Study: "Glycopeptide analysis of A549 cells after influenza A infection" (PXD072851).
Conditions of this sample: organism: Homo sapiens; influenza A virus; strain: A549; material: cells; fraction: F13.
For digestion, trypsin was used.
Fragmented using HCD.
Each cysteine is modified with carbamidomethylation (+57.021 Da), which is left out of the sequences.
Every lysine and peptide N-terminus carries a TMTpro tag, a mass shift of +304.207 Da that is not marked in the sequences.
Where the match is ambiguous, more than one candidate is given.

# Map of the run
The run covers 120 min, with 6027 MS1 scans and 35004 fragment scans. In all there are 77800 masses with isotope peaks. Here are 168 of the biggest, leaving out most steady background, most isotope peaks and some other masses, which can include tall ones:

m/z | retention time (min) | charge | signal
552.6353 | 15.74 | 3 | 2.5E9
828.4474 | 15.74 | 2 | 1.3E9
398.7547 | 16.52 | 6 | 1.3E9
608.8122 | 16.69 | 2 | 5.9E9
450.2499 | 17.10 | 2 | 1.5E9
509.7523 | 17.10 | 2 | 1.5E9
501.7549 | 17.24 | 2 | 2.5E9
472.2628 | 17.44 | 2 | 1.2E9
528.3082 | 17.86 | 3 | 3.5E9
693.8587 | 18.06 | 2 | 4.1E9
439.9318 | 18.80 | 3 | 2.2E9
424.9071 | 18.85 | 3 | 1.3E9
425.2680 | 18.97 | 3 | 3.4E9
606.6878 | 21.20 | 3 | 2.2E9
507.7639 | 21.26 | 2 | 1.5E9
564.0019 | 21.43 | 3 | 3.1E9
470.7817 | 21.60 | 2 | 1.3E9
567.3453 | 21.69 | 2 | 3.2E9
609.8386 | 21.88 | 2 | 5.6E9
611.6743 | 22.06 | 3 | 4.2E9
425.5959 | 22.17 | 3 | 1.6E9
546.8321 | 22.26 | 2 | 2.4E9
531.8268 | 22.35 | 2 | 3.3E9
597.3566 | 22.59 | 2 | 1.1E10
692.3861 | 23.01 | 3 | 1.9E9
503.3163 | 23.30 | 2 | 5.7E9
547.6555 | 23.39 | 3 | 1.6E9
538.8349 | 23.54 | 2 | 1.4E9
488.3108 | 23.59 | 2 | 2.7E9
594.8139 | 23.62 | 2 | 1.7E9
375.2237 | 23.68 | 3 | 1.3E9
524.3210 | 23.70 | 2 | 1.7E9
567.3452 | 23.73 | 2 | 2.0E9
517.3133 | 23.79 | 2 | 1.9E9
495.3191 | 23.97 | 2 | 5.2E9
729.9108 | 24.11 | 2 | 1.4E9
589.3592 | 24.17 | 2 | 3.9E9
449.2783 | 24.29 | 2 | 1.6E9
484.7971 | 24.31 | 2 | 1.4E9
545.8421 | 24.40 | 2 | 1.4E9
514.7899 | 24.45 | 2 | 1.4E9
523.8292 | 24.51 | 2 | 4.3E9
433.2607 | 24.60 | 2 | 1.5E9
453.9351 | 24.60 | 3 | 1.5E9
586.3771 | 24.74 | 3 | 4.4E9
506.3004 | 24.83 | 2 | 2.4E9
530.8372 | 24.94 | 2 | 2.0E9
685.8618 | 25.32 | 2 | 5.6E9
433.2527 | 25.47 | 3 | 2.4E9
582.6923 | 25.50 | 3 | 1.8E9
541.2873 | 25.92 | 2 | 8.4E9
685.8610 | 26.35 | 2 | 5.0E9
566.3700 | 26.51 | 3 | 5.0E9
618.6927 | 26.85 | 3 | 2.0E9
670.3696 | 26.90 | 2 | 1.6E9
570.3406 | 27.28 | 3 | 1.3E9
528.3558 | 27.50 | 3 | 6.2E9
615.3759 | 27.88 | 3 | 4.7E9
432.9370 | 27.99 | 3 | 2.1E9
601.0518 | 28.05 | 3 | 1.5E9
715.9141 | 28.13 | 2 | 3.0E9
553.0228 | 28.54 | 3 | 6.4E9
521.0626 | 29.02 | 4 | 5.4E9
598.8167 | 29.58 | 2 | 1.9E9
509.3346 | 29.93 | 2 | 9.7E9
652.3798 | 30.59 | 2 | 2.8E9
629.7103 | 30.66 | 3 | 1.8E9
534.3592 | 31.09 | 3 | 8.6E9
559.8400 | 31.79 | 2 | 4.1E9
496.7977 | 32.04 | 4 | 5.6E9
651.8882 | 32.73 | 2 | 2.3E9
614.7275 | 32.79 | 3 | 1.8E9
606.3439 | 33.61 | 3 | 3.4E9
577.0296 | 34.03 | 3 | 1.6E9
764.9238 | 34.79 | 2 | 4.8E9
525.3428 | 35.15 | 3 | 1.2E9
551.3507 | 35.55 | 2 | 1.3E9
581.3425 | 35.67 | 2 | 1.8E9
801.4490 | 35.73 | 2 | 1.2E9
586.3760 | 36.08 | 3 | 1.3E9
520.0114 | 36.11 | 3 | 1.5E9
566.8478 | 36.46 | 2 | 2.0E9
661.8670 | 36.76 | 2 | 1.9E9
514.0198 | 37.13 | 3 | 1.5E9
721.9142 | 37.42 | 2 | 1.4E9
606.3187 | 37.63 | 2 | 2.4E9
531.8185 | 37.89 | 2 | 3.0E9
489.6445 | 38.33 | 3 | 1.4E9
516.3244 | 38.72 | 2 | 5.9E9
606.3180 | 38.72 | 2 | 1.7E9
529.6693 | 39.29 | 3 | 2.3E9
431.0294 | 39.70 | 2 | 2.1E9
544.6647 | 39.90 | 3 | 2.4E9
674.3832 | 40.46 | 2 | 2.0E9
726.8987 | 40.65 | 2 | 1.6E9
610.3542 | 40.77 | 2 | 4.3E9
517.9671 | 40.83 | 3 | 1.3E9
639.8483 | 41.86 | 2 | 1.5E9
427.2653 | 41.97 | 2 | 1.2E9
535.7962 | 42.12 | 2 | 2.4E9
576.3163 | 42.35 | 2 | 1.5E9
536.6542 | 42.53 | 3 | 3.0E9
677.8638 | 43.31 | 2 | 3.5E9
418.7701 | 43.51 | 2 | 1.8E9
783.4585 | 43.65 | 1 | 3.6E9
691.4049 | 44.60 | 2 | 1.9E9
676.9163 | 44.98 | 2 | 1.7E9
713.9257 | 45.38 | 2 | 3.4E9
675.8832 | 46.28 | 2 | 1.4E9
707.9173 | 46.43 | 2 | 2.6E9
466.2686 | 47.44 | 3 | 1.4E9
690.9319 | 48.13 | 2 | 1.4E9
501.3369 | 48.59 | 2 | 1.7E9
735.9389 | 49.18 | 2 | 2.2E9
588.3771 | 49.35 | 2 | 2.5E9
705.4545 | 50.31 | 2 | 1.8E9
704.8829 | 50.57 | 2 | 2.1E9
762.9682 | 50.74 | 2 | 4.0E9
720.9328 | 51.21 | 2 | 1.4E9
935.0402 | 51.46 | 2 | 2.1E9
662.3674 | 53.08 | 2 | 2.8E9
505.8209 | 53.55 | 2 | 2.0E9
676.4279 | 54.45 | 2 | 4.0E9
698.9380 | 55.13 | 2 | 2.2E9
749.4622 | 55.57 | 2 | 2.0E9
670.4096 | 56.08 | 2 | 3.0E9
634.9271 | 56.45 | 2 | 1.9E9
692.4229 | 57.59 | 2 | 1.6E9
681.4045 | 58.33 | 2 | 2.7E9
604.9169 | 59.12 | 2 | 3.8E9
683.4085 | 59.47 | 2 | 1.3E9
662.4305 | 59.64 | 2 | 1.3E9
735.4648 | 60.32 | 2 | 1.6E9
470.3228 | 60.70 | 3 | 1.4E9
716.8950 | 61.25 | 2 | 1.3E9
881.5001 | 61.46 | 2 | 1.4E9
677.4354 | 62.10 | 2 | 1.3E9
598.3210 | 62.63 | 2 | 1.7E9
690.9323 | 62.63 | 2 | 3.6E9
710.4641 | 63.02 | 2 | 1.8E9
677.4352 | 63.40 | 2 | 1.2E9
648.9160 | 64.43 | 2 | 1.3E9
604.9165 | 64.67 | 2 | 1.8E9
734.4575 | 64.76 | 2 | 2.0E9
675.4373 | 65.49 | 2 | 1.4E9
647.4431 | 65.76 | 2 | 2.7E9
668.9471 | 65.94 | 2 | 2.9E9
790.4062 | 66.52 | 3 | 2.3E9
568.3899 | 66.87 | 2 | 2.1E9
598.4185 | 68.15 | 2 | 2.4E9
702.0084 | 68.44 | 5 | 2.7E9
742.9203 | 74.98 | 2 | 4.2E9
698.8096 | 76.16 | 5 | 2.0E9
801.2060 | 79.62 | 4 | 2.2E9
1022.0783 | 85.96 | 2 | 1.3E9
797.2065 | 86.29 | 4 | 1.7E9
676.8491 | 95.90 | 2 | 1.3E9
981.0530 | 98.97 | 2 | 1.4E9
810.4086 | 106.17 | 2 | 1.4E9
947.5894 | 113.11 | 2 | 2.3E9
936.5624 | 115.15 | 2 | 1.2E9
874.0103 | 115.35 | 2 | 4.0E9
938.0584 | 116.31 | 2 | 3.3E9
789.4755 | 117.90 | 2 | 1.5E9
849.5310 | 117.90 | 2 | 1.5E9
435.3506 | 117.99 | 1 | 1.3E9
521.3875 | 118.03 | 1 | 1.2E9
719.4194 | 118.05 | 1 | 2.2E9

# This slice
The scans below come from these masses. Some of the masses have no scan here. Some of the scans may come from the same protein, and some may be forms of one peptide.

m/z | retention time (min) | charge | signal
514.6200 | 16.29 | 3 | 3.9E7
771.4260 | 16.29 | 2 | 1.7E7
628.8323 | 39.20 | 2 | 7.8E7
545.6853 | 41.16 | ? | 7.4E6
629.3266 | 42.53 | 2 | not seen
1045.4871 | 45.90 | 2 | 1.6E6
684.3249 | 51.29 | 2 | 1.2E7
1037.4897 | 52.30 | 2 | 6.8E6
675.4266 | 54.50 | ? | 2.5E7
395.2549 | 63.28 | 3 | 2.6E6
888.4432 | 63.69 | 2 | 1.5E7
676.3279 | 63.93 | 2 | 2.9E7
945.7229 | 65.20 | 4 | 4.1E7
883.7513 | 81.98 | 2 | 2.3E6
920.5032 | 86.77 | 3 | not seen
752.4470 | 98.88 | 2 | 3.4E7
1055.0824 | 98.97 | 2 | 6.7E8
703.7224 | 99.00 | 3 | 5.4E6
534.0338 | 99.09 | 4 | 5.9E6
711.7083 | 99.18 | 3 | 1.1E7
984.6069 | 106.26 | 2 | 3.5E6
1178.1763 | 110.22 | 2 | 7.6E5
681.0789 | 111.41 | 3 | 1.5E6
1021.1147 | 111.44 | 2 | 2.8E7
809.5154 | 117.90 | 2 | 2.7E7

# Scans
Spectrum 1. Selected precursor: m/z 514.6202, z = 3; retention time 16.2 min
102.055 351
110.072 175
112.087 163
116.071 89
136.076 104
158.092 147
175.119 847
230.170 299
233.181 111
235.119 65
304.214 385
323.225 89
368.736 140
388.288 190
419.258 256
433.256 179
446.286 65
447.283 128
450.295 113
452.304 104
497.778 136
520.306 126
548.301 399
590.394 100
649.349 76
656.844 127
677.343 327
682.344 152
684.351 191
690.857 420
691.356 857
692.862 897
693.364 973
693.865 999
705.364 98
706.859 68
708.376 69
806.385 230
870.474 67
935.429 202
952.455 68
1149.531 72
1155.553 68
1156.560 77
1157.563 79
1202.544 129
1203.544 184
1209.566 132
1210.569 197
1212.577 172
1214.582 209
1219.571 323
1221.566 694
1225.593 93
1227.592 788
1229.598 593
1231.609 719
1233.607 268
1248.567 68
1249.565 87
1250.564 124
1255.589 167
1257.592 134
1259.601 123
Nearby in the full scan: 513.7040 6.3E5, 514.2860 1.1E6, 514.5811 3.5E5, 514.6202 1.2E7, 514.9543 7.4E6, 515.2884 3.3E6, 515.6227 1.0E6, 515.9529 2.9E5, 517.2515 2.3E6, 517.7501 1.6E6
First choice: NEEEEKR (0.99)
From: DBIRD complex subunit ZNF326 (ZNF326, Q5BKZ1)
Explained peaks: 175.119 -> y1 | 548.301 -> b2 | 304.214 -> y2++ | 102.055 -> imm(E) | 677.343 -> b3 | 419.258 -> b1 | 806.385 -> b4 | 935.429 -> b5 | 433.256 -> y4++ | 112.087 -> imm(R-NH3) | 158.092 -> y1-NH3 | 368.736 -> y3++ | 497.778 -> y5++ | 520.306 -> a2 | 590.394 -> y2-NH3 | 649.349 -> a3

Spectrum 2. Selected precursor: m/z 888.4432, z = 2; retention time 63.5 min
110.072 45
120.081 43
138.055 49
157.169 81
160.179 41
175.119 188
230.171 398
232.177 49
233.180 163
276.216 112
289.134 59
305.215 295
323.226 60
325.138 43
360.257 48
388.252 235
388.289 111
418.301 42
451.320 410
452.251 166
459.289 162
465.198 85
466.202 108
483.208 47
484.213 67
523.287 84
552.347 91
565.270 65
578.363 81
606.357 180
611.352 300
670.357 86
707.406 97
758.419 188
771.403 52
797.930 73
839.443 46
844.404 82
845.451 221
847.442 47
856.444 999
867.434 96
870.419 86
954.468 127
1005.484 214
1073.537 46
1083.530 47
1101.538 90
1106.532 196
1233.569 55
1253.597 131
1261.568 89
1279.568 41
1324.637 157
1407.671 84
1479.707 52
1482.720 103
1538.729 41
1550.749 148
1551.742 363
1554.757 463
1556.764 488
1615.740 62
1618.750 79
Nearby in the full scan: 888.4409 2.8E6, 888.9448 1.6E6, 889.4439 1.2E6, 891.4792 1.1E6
First choice: M(+15.99)AFTCSFCK (0.99)
From: DBIRD complex subunit ZNF326 (ZNF326, Q5BKZ1)
Explained peaks: 856.444 -> parent-CH4SO++ | 451.320 -> y1 | 611.352 -> y2 | 305.215 -> whole tag | 845.451 -> y4 | 1005.484 -> y5 | 1106.532 -> y6 | 758.419 -> y3 | 606.357 -> b3-CH4SO | 452.251 -> b1 | 459.289 -> b2-CH4SO | 1324.637 -> y8 | 1253.597 -> y7 | 954.468 -> b6-CH4SO | 707.406 -> b4-CH4SO | 867.434 -> b5-CH4SO | 1101.538 -> b7-CH4SO | 1261.568 -> b8-CH4SO | 670.357 -> b3 | 523.287 -> b2 | 771.403 -> b4 | 120.081 -> imm(F)

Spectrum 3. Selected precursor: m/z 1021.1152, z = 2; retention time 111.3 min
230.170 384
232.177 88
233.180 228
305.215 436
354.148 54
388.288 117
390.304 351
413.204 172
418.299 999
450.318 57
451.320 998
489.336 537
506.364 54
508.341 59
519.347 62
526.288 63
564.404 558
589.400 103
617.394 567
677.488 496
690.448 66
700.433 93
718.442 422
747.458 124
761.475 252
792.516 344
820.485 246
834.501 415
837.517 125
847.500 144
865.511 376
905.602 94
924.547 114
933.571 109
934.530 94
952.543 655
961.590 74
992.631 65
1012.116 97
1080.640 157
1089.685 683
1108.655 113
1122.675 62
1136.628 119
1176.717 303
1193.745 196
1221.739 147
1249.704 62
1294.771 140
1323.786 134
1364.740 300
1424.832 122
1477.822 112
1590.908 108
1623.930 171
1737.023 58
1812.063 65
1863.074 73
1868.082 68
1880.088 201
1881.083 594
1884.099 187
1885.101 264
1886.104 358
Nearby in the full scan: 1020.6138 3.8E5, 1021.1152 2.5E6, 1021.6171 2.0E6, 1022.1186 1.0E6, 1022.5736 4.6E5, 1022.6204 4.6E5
First choice: LAQTFSPSIDILK (0.99)
From: Threonine synthase-like 1 (THNSL1, Q8IYQ7)
Explained peaks: 418.299 -> b1 | 451.320 -> y1 | 1089.685 -> y7 | 952.543 -> b6 | 617.394 -> b3 | 564.404 -> y2 | 489.336 -> b2 | 677.488 -> y3 | 305.215 -> whole tag | 718.442 -> b4 | 865.511 -> b5 | 390.304 -> a1 | 792.516 -> y4 | 1176.717 -> y8 | 1364.740 -> b10 | 413.204 -> int. PSID | 1623.930 -> y12 | 847.500 -> b5-H2O | 1323.786 -> y9 | 837.517 -> a5 | 1424.832 -> y10 | 1136.628 -> b8 | 924.547 -> a6 | 1477.822 -> b11 | 1590.908 -> b12 | 589.400 -> a3 | 1012.116 -> parent-H2O++ | 905.602 -> y5 | 934.530 -> b6-H2O | 700.433 -> b4-H2O | 690.448 -> a4 | 992.631 -> y6 | 526.288 -> int. PSIDI | 1249.704 -> b9

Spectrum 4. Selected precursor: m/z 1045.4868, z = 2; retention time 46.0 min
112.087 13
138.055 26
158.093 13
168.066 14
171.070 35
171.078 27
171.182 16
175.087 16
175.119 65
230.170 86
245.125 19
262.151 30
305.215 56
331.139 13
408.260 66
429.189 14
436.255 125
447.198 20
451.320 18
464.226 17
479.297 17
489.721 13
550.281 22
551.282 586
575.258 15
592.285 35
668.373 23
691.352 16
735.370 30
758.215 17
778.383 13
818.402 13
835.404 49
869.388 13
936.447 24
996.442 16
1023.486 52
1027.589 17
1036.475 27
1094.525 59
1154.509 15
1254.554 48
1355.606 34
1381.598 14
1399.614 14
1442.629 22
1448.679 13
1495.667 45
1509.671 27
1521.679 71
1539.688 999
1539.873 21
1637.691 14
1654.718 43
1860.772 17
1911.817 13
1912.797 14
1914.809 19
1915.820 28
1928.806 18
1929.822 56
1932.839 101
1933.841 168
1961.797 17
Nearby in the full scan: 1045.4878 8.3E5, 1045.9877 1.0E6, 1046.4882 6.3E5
First choice: MDPSTCASTGSVQW(+15.99)SR (0.90)
From: Disintegrin and metalloproteinase domain-containing protein 10 (ADAM10, O14672)
Explained peaks: 1539.688 -> y14 | 551.282 -> b2 | 436.255 -> b1 | 1521.679 -> y14-H2O | 408.260 -> a1 | 175.119 -> y1 | 1094.525 -> y10 | 305.215 -> whole tag | 1023.486 -> y9 | 835.404 -> y7 | 1254.554 -> y11 | 1654.718 -> y15 | 592.285 -> y4 | 1355.606 -> y12 | 262.151 -> y2 | 735.370 -> b4 | 1036.475 -> parent-H2O++ | 936.447 -> y8 | 1442.629 -> y13 | 447.198 -> y3-NH3 | 245.125 -> y2-NH3 | 464.226 -> y3 | 691.352 -> y5 | 996.442 -> b6 | 1154.509 -> b8 | 575.258 -> y4-NH3 | 1381.598 -> b11-H2O | 1399.614 -> b11 | 1637.691 -> y15-NH3 | 158.093 -> y1-NH3 | 331.139 -> int. QW(+15.99) | 112.087 -> imm(R-NH3) | 778.383 -> y6 | 818.402 -> b5-H2O

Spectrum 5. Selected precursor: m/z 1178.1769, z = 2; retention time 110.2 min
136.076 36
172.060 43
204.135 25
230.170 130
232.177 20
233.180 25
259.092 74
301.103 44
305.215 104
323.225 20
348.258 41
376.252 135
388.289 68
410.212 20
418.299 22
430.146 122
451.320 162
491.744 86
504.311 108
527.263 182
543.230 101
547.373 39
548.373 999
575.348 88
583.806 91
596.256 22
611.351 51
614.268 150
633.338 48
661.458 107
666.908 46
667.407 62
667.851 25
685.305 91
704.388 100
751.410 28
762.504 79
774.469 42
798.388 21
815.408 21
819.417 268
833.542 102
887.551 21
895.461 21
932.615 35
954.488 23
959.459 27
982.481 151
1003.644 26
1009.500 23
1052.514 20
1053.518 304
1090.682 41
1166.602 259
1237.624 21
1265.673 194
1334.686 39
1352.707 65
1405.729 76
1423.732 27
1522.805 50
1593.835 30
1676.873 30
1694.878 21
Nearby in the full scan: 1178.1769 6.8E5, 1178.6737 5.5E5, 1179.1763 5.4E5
First choice: AQAEDYALVSAVATLPK (0.99)
From: Methionine--tRNA ligase, mitochondrial (MARS2, Q96GW9)
Explained peaks: 548.373 -> y2 | 1053.518 -> b7 | 819.417 -> b5 | 1166.602 -> b8 | 1265.673 -> b9 | 451.320 -> y1 | 982.481 -> b6 | 376.252 -> b1 | 504.311 -> b2 | 661.458 -> y3 | 305.215 -> whole tag | 833.542 -> y5 | 704.388 -> b4 | 575.348 -> b3 | 762.504 -> y4 | 1405.729 -> b11-H2O | 1352.707 -> b10 | 1522.805 -> b12 | 1090.682 -> y8 | 348.258 -> a1 | 1334.686 -> b10-H2O | 136.076 -> imm(Y) | 932.615 -> y6 | 1676.873 -> b14-H2O | 1593.835 -> b13 | 1423.732 -> b11 | 1003.644 -> y7 | 954.488 -> a6 | 1694.878 -> b14

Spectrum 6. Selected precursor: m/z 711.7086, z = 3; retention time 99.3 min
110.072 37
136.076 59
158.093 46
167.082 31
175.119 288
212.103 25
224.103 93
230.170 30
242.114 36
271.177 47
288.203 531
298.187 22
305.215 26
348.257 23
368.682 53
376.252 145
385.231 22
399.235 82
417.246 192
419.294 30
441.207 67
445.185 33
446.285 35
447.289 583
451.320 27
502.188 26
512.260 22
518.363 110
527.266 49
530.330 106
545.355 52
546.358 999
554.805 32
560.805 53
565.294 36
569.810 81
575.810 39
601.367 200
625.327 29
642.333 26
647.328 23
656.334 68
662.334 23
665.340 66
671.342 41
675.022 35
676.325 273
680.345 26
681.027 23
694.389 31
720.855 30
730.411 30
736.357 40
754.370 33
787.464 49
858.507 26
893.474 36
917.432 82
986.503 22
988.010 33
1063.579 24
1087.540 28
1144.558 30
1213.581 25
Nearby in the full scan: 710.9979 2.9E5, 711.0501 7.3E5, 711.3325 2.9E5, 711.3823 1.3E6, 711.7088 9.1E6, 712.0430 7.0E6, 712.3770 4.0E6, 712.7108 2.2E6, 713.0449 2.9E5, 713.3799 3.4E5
First choice: AAVPSGASTGIYEALELR with an aluminium ion in place of three protons (+23.958 Da); the site is not settled (0.90)
From: Alpha-enolase (ENO1, P06733) (or a close relative)
Explained peaks: 546.358 -> b3 | 447.289 -> b2 | 288.203 -> y2 | 175.119 -> y1 | 376.252 -> b1 | 518.363 -> a3 | 224.103 -> int. PSG-H2O | 917.432 -> y7 | 441.207 -> y3 | 136.076 -> imm(Y) | 368.682 -> y6-H2O++ | 787.464 -> b6 | 271.177 -> y2-NH3 | 158.093 -> y1-NH3 | 736.357 -> y6-H2O | 242.114 -> int. PSG | 754.370 -> y6 | 419.294 -> a2 | 625.327 -> y5 | 1087.540 -> y9 | 305.215 -> whole tag | 858.507 -> b7 | 212.103 -> y3-H2O++ | 348.257 -> a1

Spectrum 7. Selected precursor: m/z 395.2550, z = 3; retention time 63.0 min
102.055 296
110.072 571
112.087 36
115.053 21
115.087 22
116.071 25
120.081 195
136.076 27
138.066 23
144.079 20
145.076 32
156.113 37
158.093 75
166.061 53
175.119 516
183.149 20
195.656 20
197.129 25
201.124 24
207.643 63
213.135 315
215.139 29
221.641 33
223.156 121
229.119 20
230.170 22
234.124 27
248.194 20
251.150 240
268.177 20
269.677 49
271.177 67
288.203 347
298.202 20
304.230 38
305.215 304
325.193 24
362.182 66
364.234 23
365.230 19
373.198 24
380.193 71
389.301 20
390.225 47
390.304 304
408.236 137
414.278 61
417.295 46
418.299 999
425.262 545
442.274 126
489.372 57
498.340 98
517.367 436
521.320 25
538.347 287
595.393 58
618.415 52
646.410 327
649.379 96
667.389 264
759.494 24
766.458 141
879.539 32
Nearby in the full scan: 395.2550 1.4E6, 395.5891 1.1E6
First choice: LVEIHLR (0.99)
From: Zinc finger protein 318 (ZNF318, Q5VUA4)
Explained peaks: 418.299 -> b1 | 110.072 -> imm(H) | 425.262 -> y3 | 175.119 -> y1 | 517.367 -> b2 | 288.203 -> y2 | 646.410 -> b3 | 213.135 -> y3++ | 305.215 -> whole tag | 390.304 -> a1 | 102.055 -> imm(E) | 538.347 -> y4 | 667.389 -> y5 | 251.150 -> int. IH | 766.458 -> y6 | 408.236 -> y3-NH3 | 223.156 -> int. IH-CO | 649.379 -> y5-H2O | 158.093 -> y1-NH3 | 380.193 -> int. EIH | 271.177 -> y2-NH3 | 362.182 -> int. EIH-H2O | 489.372 -> a2 | 618.415 -> a3 | 269.677 -> y4++ | 112.087 -> imm(R-NH3) | 521.320 -> y4-NH3 | 201.124 -> int. VE-CO | 759.494 -> b4 | 325.193 -> y5-H2O++ | 364.234 -> int. IHL | 229.119 -> int. VE

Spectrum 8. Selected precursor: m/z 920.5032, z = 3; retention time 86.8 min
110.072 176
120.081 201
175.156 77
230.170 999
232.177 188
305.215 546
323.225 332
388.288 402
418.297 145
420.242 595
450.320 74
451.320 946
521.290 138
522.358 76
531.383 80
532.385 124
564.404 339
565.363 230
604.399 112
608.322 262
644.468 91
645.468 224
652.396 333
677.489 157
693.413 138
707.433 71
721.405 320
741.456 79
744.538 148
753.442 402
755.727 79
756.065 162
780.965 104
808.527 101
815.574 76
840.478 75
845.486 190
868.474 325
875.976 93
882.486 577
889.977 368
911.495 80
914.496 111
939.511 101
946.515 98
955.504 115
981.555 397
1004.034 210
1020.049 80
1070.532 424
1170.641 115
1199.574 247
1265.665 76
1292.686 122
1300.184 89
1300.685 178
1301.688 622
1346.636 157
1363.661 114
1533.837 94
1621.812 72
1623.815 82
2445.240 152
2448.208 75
First choice: DTSLFSDEFKVETSNK (0.99)
From: Disintegrin and metalloproteinase domain-containing protein 10 (ADAM10, O14672)
Explained peaks: 451.320 -> y1 | 420.242 -> b1 | 882.486 -> y5 | 305.215 -> whole tag | 1070.532 -> b7 | 753.442 -> y4 | 981.555 -> y6 | 889.977 -> b10++ | 652.396 -> y3 | 868.474 -> b5 | 721.405 -> b4 | 608.322 -> b3 | 1199.574 -> b8 | 565.363 -> y2 | 1004.034 -> b12++ | 120.081 -> imm(F) | 845.486 -> y9++ | 1346.636 -> b9 | 693.413 -> a4 | 521.290 -> b2 | 1170.641 -> y15++ | 955.504 -> b6 | 914.496 -> parent-H2O+++ | 780.965 -> y8++ | 939.511 -> b11++ | 946.515 -> y11++ | 1020.049 -> y12++ | 840.478 -> a5 | 707.433 -> y7++

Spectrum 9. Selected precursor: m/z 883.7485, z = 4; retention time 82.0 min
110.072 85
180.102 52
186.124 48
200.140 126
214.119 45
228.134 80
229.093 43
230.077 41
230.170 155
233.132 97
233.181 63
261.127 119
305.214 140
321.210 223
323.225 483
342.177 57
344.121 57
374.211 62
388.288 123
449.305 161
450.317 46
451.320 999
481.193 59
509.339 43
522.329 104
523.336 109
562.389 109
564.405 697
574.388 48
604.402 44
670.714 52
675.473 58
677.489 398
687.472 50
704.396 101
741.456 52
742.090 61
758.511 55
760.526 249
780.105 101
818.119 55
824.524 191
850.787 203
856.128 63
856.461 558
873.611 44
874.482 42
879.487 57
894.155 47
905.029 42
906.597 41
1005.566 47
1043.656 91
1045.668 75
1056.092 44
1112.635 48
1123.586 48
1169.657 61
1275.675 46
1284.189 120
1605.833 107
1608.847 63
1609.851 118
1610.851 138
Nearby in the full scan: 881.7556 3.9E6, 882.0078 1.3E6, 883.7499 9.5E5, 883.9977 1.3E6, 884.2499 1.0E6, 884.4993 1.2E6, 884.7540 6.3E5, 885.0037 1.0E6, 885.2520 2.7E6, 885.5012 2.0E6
First choice: no peptide assigned

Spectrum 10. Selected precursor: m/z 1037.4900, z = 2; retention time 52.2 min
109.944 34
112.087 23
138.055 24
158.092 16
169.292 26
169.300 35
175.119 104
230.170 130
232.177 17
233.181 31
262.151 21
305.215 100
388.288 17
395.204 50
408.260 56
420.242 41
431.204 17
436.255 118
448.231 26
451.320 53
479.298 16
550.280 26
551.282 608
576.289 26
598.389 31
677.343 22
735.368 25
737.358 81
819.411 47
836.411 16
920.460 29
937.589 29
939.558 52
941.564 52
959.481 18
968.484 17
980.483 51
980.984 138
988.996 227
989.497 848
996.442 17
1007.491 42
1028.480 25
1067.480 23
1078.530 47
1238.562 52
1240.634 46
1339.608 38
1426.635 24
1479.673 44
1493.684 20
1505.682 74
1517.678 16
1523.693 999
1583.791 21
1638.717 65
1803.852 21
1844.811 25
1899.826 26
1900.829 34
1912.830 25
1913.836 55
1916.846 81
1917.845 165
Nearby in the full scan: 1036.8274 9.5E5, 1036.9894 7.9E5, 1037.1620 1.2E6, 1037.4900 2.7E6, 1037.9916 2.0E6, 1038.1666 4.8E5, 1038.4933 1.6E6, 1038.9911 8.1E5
Against scan 4, the neutral mass is about 15.99 Da lighter. Recurring here: scan 4's b1, b2, b4, b6, y1 and y2. Shifted by that mass: scan 4's y3 to 448.231, y4 to 576.289, y7 to 819.411, y8 to 920.460, y9 to 1007.491.
First choice: MDPSTCASTGSVQWSR (0.99)
From: Disintegrin and metalloproteinase domain-containing protein 10 (ADAM10, O14672)
Explained peaks: 1523.693 -> y14 | 551.282 -> b2 | 436.255 -> b1 | 175.119 -> y1 | 305.215 -> whole tag | 1505.682 -> y14-H2O | 1638.717 -> y15 | 408.260 -> a1 | 1238.562 -> y11 | 1078.530 -> y10 | 819.411 -> y7 | 1007.491 -> y9 | 1339.608 -> y12 | 920.460 -> y8 | 448.231 -> y3 | 576.289 -> y4 | 1028.480 -> parent-H2O++ | 735.368 -> b4 | 1426.635 -> y13 | 112.087 -> imm(R-NH3) | 1067.480 -> b7 | 262.151 -> y2 | 431.204 -> y3-NH3 | 996.442 -> b6 | 836.411 -> b5 | 158.092 -> y1-NH3

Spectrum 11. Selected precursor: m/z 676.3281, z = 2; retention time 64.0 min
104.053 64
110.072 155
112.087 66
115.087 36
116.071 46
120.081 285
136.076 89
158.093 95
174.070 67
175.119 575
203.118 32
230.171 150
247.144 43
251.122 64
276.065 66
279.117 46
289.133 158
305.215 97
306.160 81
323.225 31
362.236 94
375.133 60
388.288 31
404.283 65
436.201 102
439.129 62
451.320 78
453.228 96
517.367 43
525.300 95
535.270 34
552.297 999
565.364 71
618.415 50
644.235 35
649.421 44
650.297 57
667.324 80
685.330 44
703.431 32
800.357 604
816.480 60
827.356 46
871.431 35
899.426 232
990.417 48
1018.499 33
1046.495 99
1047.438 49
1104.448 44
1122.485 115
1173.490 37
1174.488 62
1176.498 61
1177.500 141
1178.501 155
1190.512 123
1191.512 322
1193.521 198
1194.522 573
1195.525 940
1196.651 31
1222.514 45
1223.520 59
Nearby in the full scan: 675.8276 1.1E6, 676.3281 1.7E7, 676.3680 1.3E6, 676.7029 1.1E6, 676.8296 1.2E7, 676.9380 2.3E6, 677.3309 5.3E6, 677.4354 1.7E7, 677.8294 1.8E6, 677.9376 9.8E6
First choice: GYCDVFMR (0.99)
From: Disintegrin and metalloproteinase domain-containing protein 10 (ADAM10, O14672)
Explained peaks: 552.297 -> y4 | 800.357 -> b4 | 175.119 -> y1 | 120.081 -> imm(F) | 899.426 -> b5 | 289.133 -> y2-NH3 | 436.201 -> y3-NH3 | 1046.495 -> b6 | 305.215 -> whole tag | 453.228 -> y3 | 158.093 -> y1-NH3 | 525.300 -> b2 | 362.236 -> b1 | 136.076 -> imm(Y) | 306.160 -> y2 | 667.324 -> y5 | 276.065 -> int. CD | 112.087 -> imm(R-NH3) | 251.122 -> int. FM-CO | 104.053 -> imm(M) | 439.129 -> int. YCD | 375.133 -> int. CDV | 650.297 -> y5-NH3 | 990.417 -> y7 | 827.356 -> y6 | 279.117 -> int. FM | 685.330 -> b3 | 247.144 -> int. VF | 871.431 -> a5 | 535.270 -> y4-NH3 | 1018.499 -> a6

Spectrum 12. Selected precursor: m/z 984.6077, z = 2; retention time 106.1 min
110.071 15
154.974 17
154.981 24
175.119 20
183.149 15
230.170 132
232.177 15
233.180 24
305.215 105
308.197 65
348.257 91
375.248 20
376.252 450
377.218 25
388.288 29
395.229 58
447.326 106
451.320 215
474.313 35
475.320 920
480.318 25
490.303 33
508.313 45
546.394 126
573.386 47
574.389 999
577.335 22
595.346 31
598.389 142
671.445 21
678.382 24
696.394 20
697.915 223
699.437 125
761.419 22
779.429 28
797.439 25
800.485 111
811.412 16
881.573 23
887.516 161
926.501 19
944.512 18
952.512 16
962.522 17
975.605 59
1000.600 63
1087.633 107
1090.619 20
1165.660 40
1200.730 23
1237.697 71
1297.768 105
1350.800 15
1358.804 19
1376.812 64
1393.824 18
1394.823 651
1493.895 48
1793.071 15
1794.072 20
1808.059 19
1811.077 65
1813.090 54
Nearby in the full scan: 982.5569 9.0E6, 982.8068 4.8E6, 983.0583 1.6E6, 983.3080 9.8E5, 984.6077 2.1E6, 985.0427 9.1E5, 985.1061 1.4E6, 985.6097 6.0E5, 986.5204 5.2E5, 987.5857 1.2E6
First choice: AVVPPISLSTTFK (0.99)
From: Cystathionine gamma-lyase (CTH, P32929)
Explained peaks: 574.389 -> b3 | 475.320 -> b2 | 1394.823 -> y10 | 376.252 -> b1 | 697.915 -> y10++ | 451.320 -> y1 | 887.516 -> y5 | 598.389 -> y2 | 546.394 -> a3 | 699.437 -> y3 | 800.485 -> y4 | 1087.633 -> y7 | 447.326 -> a2 | 305.215 -> whole tag | 1297.768 -> y9 | 348.257 -> a1 | 308.197 -> int. PPI | 1376.812 -> y10-H2O | 1000.600 -> y6 | 975.605 -> parent-H2O++ | 395.229 -> int. PPIS | 1493.895 -> y11 | 508.313 -> int. PPISL | 595.346 -> int. PPISLS | 881.573 -> b6 | 671.445 -> b4

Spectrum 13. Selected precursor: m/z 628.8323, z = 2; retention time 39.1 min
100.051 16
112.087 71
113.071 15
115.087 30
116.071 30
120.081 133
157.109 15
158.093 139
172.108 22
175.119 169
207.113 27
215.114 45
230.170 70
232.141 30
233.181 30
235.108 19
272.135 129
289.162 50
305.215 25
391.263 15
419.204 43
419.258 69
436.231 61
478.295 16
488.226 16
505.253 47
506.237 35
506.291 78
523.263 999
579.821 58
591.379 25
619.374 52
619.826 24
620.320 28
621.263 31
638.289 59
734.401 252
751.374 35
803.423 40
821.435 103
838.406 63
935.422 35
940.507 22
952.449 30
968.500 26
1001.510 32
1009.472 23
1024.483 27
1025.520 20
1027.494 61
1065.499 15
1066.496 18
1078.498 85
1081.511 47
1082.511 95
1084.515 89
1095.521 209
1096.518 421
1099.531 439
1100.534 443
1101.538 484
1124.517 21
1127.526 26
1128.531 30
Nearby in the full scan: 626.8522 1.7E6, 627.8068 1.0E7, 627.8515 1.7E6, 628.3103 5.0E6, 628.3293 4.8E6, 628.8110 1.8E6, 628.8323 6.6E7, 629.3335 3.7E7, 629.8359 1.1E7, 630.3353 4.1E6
First choice: NSLDSFGGR (0.99)
From: DBIRD complex subunit ZNF326 (ZNF326, Q5BKZ1)
Explained peaks: 523.263 -> y5 | 734.401 -> b4 | 175.119 -> y1 | 158.093 -> y1-NH3 | 120.081 -> imm(F) | 272.135 -> y3-NH3 | 821.435 -> b5 | 506.291 -> b2 | 112.087 -> imm(R-NH3) | 419.258 -> b1 | 838.406 -> y8 | 436.231 -> y4 | 638.289 -> y6 | 619.374 -> b3 | 289.162 -> y3 | 505.253 -> y5-H2O | 215.114 -> y2-NH3 | 419.204 -> y4-NH3 | 803.423 -> b5-H2O | 506.237 -> y5-NH3 | 751.374 -> y7 | 621.263 -> y6-NH3 | 232.141 -> y2 | 620.320 -> parent-NH3++ | 207.113 -> int. SF-CO | 968.500 -> b6 | 591.379 -> a3 | 305.215 -> whole tag | 619.826 -> parent-H2O++ | 940.507 -> a6 | 1025.520 -> b7 | 235.108 -> int. SF | 478.295 -> a2 | 391.263 -> a1 | 157.109 -> y1-H2O

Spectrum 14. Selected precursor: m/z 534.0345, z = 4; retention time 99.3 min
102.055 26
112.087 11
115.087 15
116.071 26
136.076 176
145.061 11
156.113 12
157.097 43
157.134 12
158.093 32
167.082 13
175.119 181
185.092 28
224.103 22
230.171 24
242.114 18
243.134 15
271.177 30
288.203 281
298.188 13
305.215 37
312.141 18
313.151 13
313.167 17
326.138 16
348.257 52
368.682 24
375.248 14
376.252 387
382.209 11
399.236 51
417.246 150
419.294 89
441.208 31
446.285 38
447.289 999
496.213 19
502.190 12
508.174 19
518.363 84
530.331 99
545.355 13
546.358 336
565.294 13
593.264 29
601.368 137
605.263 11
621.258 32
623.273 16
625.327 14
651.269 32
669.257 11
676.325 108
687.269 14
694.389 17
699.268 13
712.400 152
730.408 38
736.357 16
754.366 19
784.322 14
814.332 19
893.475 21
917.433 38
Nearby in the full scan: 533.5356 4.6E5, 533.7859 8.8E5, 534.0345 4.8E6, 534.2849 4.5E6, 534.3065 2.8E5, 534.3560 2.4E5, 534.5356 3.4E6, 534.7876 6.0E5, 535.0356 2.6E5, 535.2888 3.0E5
The same neutral mass as scan 6, in a different charge state and at about the same time. The peaks in common include scan 6's b2, b3, y1, y2, y3, y5, y6 and y7.
First choice: AAVPSGASTGIYEALELR with an aluminium ion in place of three protons (+23.958 Da); the site is not settled (0.90)
From: Alpha-enolase (ENO1, P06733) (or a close relative)
Explained peaks: 447.289 -> b2 | 376.252 -> b1 | 546.358 -> b3 | 288.203 -> y2 | 175.119 -> y1 | 136.076 -> imm(Y) | 419.294 -> a2 | 518.363 -> a3 | 348.257 -> a1 | 157.097 -> int. PS-CO | 917.433 -> y7 | 305.215 -> whole tag | 158.093 -> y1-NH3 | 441.208 -> y3 | 271.177 -> y2-NH3 | 185.092 -> int. PS | 102.055 -> imm(E) | 368.682 -> y6-H2O++ | 224.103 -> int. PSG-H2O | 754.366 -> y6 | 242.114 -> int. PSG | 313.167 -> y5++ | 736.357 -> y6-H2O | 625.327 -> y5 | 313.151 -> int. PSGA | 167.082 -> int. PS-H2O | 112.087 -> imm(R-NH3) | 145.061 -> int. SG

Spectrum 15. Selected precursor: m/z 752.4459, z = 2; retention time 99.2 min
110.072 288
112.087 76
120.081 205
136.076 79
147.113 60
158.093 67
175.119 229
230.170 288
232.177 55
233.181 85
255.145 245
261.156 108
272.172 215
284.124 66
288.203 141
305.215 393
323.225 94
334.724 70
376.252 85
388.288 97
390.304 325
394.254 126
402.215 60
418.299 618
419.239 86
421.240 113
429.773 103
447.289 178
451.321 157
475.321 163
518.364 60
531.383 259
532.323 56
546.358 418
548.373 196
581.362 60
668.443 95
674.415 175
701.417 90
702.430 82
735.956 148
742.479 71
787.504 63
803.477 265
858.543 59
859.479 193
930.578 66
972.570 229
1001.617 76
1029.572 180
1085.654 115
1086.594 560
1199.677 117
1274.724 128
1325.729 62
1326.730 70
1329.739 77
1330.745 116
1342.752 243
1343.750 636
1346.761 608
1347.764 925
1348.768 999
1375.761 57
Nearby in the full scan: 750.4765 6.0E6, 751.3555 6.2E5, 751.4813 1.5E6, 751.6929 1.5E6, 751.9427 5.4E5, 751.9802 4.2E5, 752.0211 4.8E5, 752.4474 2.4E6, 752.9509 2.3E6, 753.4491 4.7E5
First choice: LGPETGLLFPR (0.99)
From: Methionine--tRNA ligase, mitochondrial (MARS2, Q96GW9)
Explained peaks: 418.299 -> b1 | 1086.594 -> y10 | 305.215 -> whole tag | 390.304 -> a1 | 803.477 -> y7 | 255.145 -> y2-NH3 | 175.119 -> y1 | 972.570 -> b7 | 272.172 -> y2 | 120.081 -> imm(F) | 859.479 -> b6 | 1029.572 -> y9 | 475.321 -> b2 | 1085.654 -> b8 | 701.417 -> b4 | 419.239 -> y3 | 702.430 -> y6 | 112.087 -> imm(R-NH3) | 158.093 -> y1-NH3 | 284.124 -> int. GPE | 402.215 -> y3-NH3 | 532.323 -> y4

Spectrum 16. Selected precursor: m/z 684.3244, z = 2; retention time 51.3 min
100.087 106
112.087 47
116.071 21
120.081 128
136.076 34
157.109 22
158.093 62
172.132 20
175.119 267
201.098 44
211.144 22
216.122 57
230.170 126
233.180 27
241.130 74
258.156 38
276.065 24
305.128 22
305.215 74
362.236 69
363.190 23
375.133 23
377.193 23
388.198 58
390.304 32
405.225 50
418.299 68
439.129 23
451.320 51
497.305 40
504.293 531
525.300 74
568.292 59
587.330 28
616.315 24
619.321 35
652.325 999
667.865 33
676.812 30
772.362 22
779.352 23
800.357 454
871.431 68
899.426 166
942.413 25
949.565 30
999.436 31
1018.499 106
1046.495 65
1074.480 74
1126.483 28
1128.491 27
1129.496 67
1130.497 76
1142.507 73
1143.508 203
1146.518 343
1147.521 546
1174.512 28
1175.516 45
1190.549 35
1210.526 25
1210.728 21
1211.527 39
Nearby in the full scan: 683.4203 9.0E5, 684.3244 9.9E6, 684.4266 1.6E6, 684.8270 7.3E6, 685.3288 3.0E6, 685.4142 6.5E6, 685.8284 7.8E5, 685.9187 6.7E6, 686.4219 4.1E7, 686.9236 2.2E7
Compared with scan 11, this peptide measures about 15.99 Da heavier. Shared peaks include that scan's b1, b2, b4, b5, b6 and y1. Moved by the same mass: scan 11's y4 to 568.292.
First choice: GYCDVFM(+15.99)R (0.99)
From: Disintegrin and metalloproteinase domain-containing protein 10 (ADAM10, O14672)
Explained peaks: 652.325 -> parent-CH4SO++ | 504.293 -> y4-CH4SO | 800.357 -> b4 | 175.119 -> y1 | 899.426 -> b5 | 120.081 -> imm(F) | 1018.499 -> a6 | 525.300 -> b2 | 305.215 -> whole tag | 362.236 -> b1 | 871.431 -> a5 | 1046.495 -> b6 | 158.093 -> y1-NH3 | 568.292 -> y4 | 405.225 -> y3-CH4SO | 112.087 -> imm(R-NH3) | 1175.516 -> b7-H2O | 497.305 -> a2 | 258.156 -> y2-CH4SO | 619.321 -> y5-CH4SO | 136.076 -> imm(Y) | 942.413 -> y7-CH4SO | 439.129 -> int. YCD | 375.133 -> int. CDV | 779.352 -> y6-CH4SO | 157.109 -> y1-H2O | 772.362 -> a4 | 305.128 -> y2-NH3

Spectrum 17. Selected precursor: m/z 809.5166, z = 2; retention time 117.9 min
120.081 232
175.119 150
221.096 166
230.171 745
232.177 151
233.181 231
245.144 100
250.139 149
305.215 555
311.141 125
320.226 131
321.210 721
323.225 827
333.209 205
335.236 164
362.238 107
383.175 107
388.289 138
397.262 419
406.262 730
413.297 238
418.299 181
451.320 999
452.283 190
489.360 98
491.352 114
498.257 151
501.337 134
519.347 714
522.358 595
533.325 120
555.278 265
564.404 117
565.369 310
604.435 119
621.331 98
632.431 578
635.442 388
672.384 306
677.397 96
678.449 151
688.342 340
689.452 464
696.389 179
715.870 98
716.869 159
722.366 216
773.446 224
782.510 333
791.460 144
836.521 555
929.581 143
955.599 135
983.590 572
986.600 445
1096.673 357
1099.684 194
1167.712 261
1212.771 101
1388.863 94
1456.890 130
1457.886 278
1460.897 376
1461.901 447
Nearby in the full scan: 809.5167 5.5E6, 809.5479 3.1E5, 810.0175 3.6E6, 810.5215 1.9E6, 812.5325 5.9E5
First choice: TLLGFFLAK (0.99)
From: DNA polymerase alpha catalytic subunit (POLA1, P09884)
Explained peaks: 451.320 -> y1 | 406.262 -> b1 | 519.347 -> b2 | 522.358 -> y2 | 632.431 -> b3 | 983.590 -> b6 | 305.215 -> whole tag | 836.521 -> b5 | 689.452 -> b4 | 986.600 -> y6 | 635.442 -> y3 | 1096.673 -> b7 | 782.510 -> y4 | 1167.712 -> b8 | 120.081 -> imm(F) | 1099.684 -> y7 | 929.581 -> y5 | 955.599 -> a6 | 501.337 -> b2-H2O | 604.435 -> a3 | 491.352 -> a2 | 1212.771 -> y8

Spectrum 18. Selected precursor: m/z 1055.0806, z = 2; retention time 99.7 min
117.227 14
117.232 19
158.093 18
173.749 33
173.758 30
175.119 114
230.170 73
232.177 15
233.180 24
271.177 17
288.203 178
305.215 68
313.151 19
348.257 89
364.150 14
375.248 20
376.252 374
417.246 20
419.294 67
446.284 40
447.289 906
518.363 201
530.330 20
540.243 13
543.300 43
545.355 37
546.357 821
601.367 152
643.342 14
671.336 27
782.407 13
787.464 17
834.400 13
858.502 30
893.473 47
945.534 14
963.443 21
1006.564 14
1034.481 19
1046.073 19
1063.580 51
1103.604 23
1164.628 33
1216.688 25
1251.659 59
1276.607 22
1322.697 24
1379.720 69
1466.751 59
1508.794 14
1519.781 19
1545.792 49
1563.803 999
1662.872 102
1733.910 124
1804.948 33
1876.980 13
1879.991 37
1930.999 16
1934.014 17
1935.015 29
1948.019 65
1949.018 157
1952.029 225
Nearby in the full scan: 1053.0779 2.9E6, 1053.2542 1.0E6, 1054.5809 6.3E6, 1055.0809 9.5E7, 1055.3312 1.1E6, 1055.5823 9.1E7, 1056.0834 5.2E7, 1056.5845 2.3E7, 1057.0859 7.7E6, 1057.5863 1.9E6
Against scan 6, the neutral mass is about 23.96 Da lighter. Shared peaks include that scan's b1, b2, b3, b6, b7, y1 and y2. Moved by the same mass: that scan's y3 to 417.246, y5 to 601.367, y7 to 893.473, y9 to 1063.580.
First choice: AAVPSGASTGIYEALELR (0.99)
From: Alpha-enolase (ENO1, P06733) (or a close relative)
Explained peaks: 1563.803 -> y15 | 447.289 -> b2 | 546.357 -> b3 | 376.252 -> b1 | 518.363 -> a3 | 288.203 -> y2 | 601.367 -> y5 | 1733.910 -> y17 | 175.119 -> y1 | 1662.872 -> y16 | 348.257 -> a1 | 1379.720 -> y13 | 305.215 -> whole tag | 419.294 -> a2 | 1466.751 -> y14 | 1251.659 -> y11 | 1063.580 -> y9 | 1545.792 -> y15-H2O | 893.473 -> y7 | 1164.628 -> y10 | 858.502 -> b7 | 1216.688 -> b11 | 1322.697 -> y12 | 1103.604 -> b10 | 417.246 -> y3 | 530.330 -> y4 | 313.151 -> int. PSGA | 1046.073 -> parent-H2O++ | 158.093 -> y1-NH3 | 787.464 -> b6 | 271.177 -> y2-NH3 | 364.150 -> int. YEA | 1006.564 -> y8 | 945.534 -> b8 | 1508.794 -> b13 | 782.407 -> y15++

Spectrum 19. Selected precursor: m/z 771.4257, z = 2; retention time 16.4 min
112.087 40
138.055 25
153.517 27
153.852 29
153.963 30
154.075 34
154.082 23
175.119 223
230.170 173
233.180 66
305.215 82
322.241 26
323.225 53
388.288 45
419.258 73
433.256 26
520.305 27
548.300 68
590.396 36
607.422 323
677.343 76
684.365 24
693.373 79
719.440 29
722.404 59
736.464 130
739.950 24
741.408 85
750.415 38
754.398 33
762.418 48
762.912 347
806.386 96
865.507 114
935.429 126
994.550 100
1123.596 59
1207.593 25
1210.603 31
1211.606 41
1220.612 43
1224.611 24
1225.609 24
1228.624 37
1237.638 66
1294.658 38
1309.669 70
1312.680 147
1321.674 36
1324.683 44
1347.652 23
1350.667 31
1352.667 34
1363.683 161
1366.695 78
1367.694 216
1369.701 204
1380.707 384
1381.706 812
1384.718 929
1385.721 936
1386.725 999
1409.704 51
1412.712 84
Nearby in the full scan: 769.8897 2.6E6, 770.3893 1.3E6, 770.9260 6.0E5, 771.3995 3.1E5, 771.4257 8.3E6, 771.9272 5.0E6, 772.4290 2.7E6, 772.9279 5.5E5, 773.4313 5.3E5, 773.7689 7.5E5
The same neutral mass as scan 1, in a different charge state and at about the same time. Shared peaks include that scan's b1, b2, b3, b4, b5, y1 and y4++.
First choice: NEEEEKR (0.99)
From: DBIRD complex subunit ZNF326 (ZNF326, Q5BKZ1)
Explained peaks: 762.912 -> parent-NH3++ | 607.422 -> y2 | 175.119 -> y1 | 736.464 -> y3 | 935.429 -> b5 | 865.507 -> y4 | 994.550 -> y5 | 806.386 -> b4 | 305.215 -> whole tag | 677.343 -> b3 | 419.258 -> b1 | 548.300 -> b2 | 1123.596 -> y6 | 762.418 -> parent-H2O++ | 112.087 -> imm(R-NH3) | 590.396 -> y2-NH3 | 719.440 -> y3-NH3 | 520.305 -> a2 | 433.256 -> y4++ | 684.365 -> b6++

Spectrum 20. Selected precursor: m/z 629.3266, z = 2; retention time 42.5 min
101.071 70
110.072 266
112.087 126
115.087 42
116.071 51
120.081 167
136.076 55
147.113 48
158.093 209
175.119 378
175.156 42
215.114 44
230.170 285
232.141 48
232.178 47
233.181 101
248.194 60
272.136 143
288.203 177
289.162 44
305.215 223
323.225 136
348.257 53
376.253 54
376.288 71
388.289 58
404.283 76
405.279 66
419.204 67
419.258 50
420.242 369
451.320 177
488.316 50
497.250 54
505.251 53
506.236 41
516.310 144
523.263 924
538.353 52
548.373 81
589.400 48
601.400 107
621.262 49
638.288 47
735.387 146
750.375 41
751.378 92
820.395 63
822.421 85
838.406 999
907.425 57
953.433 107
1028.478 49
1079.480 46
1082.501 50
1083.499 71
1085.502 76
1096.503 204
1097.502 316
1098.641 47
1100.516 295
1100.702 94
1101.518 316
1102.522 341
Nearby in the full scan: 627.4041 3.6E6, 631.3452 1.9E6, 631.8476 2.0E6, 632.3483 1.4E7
Compared with scan 13, the neutral mass is about 0.99 Da heavier. Recurring here: scan 13's y1, y2, y3, y5, y6, y7 and y8. Moved by the same mass: that scan's b1 to 420.242, b4 to 735.387, b5 to 822.421.
First choice: N(+0.98)SLDSFGGR (0.99)
From: DBIRD complex subunit ZNF326 (ZNF326, Q5BKZ1)
Explained peaks: 838.406 -> y8 | 523.263 -> y5 | 175.119 -> y1 | 420.242 -> b1 | 305.215 -> whole tag | 158.093 -> y1-NH3 | 120.081 -> imm(F) | 735.387 -> b4 | 272.136 -> y3-NH3 | 112.087 -> imm(R-NH3) | 751.378 -> y7 | 822.421 -> b5 | 419.204 -> y4-NH3 | 820.395 -> y8-H2O | 505.251 -> y5-H2O | 621.262 -> y6-NH3 | 232.141 -> y2 | 638.288 -> y6 | 215.114 -> y2-NH3 | 289.162 -> y3 | 506.236 -> y5-NH3

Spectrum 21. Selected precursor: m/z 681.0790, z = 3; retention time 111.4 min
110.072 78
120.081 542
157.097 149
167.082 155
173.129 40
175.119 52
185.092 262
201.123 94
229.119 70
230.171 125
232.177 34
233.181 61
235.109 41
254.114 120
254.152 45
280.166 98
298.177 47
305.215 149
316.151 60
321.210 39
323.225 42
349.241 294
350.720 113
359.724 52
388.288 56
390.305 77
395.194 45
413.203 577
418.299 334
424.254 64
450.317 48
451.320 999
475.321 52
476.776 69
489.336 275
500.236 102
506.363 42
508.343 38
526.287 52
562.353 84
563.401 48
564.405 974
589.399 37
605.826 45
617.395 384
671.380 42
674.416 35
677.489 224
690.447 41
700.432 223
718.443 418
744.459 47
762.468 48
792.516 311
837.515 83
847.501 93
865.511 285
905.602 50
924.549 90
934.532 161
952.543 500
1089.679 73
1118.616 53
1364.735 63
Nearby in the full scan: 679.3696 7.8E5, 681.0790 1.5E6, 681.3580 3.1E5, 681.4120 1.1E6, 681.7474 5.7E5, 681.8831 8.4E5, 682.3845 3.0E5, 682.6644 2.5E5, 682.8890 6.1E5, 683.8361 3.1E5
The same neutral mass as scan 3, in a different charge state and at about the same time. Recurring here: scan 3's b6, b10, y1, y2, y3, y4, y5 and y7.
First choice: LAQTFSPSIDILK (0.99)
From: Threonine synthase-like 1 (THNSL1, Q8IYQ7)
Explained peaks: 451.320 -> y1 | 564.405 -> y2 | 413.203 -> int. PSID | 120.081 -> imm(F) | 952.543 -> b6 | 718.443 -> b4 | 617.395 -> b3 | 418.299 -> b1 | 792.516 -> y4 | 865.511 -> b5 | 489.336 -> b2 | 185.092 -> int. SP | 677.489 -> y3 | 700.432 -> b4-H2O | 934.532 -> b6-H2O | 167.082 -> int. SP-H2O | 157.097 -> int. SP-CO | 305.215 -> whole tag | 280.166 -> int. PSI-H2O | 201.123 -> int. SI | 847.501 -> b5-H2O | 924.549 -> a6 | 837.515 -> a5 | 390.305 -> a1 | 1089.679 -> y7 | 229.119 -> int. ID | 1364.735 -> b10 | 316.151 -> int. SID | 1118.616 -> b8-H2O | 526.287 -> int. PSIDI | 905.602 -> y5 | 298.177 -> int. PSI | 690.447 -> a4 | 235.109 -> int. FS | 173.129 -> int. SI-CO | 589.399 -> a3

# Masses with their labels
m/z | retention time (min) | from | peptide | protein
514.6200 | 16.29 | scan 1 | NEEEEKR | ZNF326
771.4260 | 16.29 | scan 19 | NEEEEKR | ZNF326
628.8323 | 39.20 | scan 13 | NSLDSFGGR | ZNF326
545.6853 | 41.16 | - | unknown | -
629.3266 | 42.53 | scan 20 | N(+0.98)SLDSFGGR | ZNF326
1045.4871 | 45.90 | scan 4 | MDPSTCASTGSVQW(+15.99)SR | ADAM10
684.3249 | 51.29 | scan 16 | GYCDVFM(+15.99)R | ADAM10
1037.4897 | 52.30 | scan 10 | MDPSTCASTGSVQWSR | ADAM10
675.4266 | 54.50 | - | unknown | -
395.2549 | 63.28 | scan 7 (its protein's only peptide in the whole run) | LVEIHLR | ZNF318 (rests on one peptide)
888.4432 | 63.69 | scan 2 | M(+15.99)AFTCSFCK | ZNF326
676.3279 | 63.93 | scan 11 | GYCDVFMR | ADAM10
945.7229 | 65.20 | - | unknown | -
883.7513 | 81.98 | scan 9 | unknown | -
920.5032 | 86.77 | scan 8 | DTSLFSDEFKVETSNK | ADAM10
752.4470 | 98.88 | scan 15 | LGPETGLLFPR | MARS2
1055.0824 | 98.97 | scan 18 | AAVPSGASTGIYEALELR | ENO1 (or a close relative)
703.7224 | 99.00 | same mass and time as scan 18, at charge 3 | AAVPSGASTGIYEALELR | ENO1 (or a close relative)
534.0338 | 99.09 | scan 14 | AAVPSGASTGIYEALELR plus an aluminium ion in place of three protons (+23.958 Da), site not determined | ENO1 (or a close relative)
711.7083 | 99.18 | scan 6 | AAVPSGASTGIYEALELR + an aluminium ion in place of three protons (+23.958 Da) (site open) | ENO1 (or a close relative)
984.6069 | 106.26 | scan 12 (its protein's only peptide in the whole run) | AVVPPISLSTTFK | CTH (rests on one peptide)
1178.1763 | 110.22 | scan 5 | AQAEDYALVSAVATLPK | MARS2
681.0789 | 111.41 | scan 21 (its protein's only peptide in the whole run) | LAQTFSPSIDILK | THNSL1 (rests on one peptide)
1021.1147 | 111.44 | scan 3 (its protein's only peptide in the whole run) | LAQTFSPSIDILK | THNSL1 (rests on one peptide)
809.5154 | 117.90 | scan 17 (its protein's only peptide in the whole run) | TLLGFFLAK | POLA1 (rests on one peptide)

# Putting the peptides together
- Scans 1, 2, 13, 19 and 20: 3 peptides of DBIRD complex subunit ZNF326 (ZNF326, Q5BKZ1). These scans cover residues 117-125, 278-284 and 310-318 of its 582 residues.
- Scans 4, 8, 10, 11 and 16: 3 peptides of Disintegrin and metalloproteinase domain-containing protein 10 (ADAM10, O14672). These scans cover residues 78-93, 602-617 and 637-644 of its 748 residues.
- Scans 5 and 15: 2 peptides of Methionine--tRNA ligase, mitochondrial (MARS2, Q96GW9). These scans cover residues 442-458 and 569-579 of its 593 residues.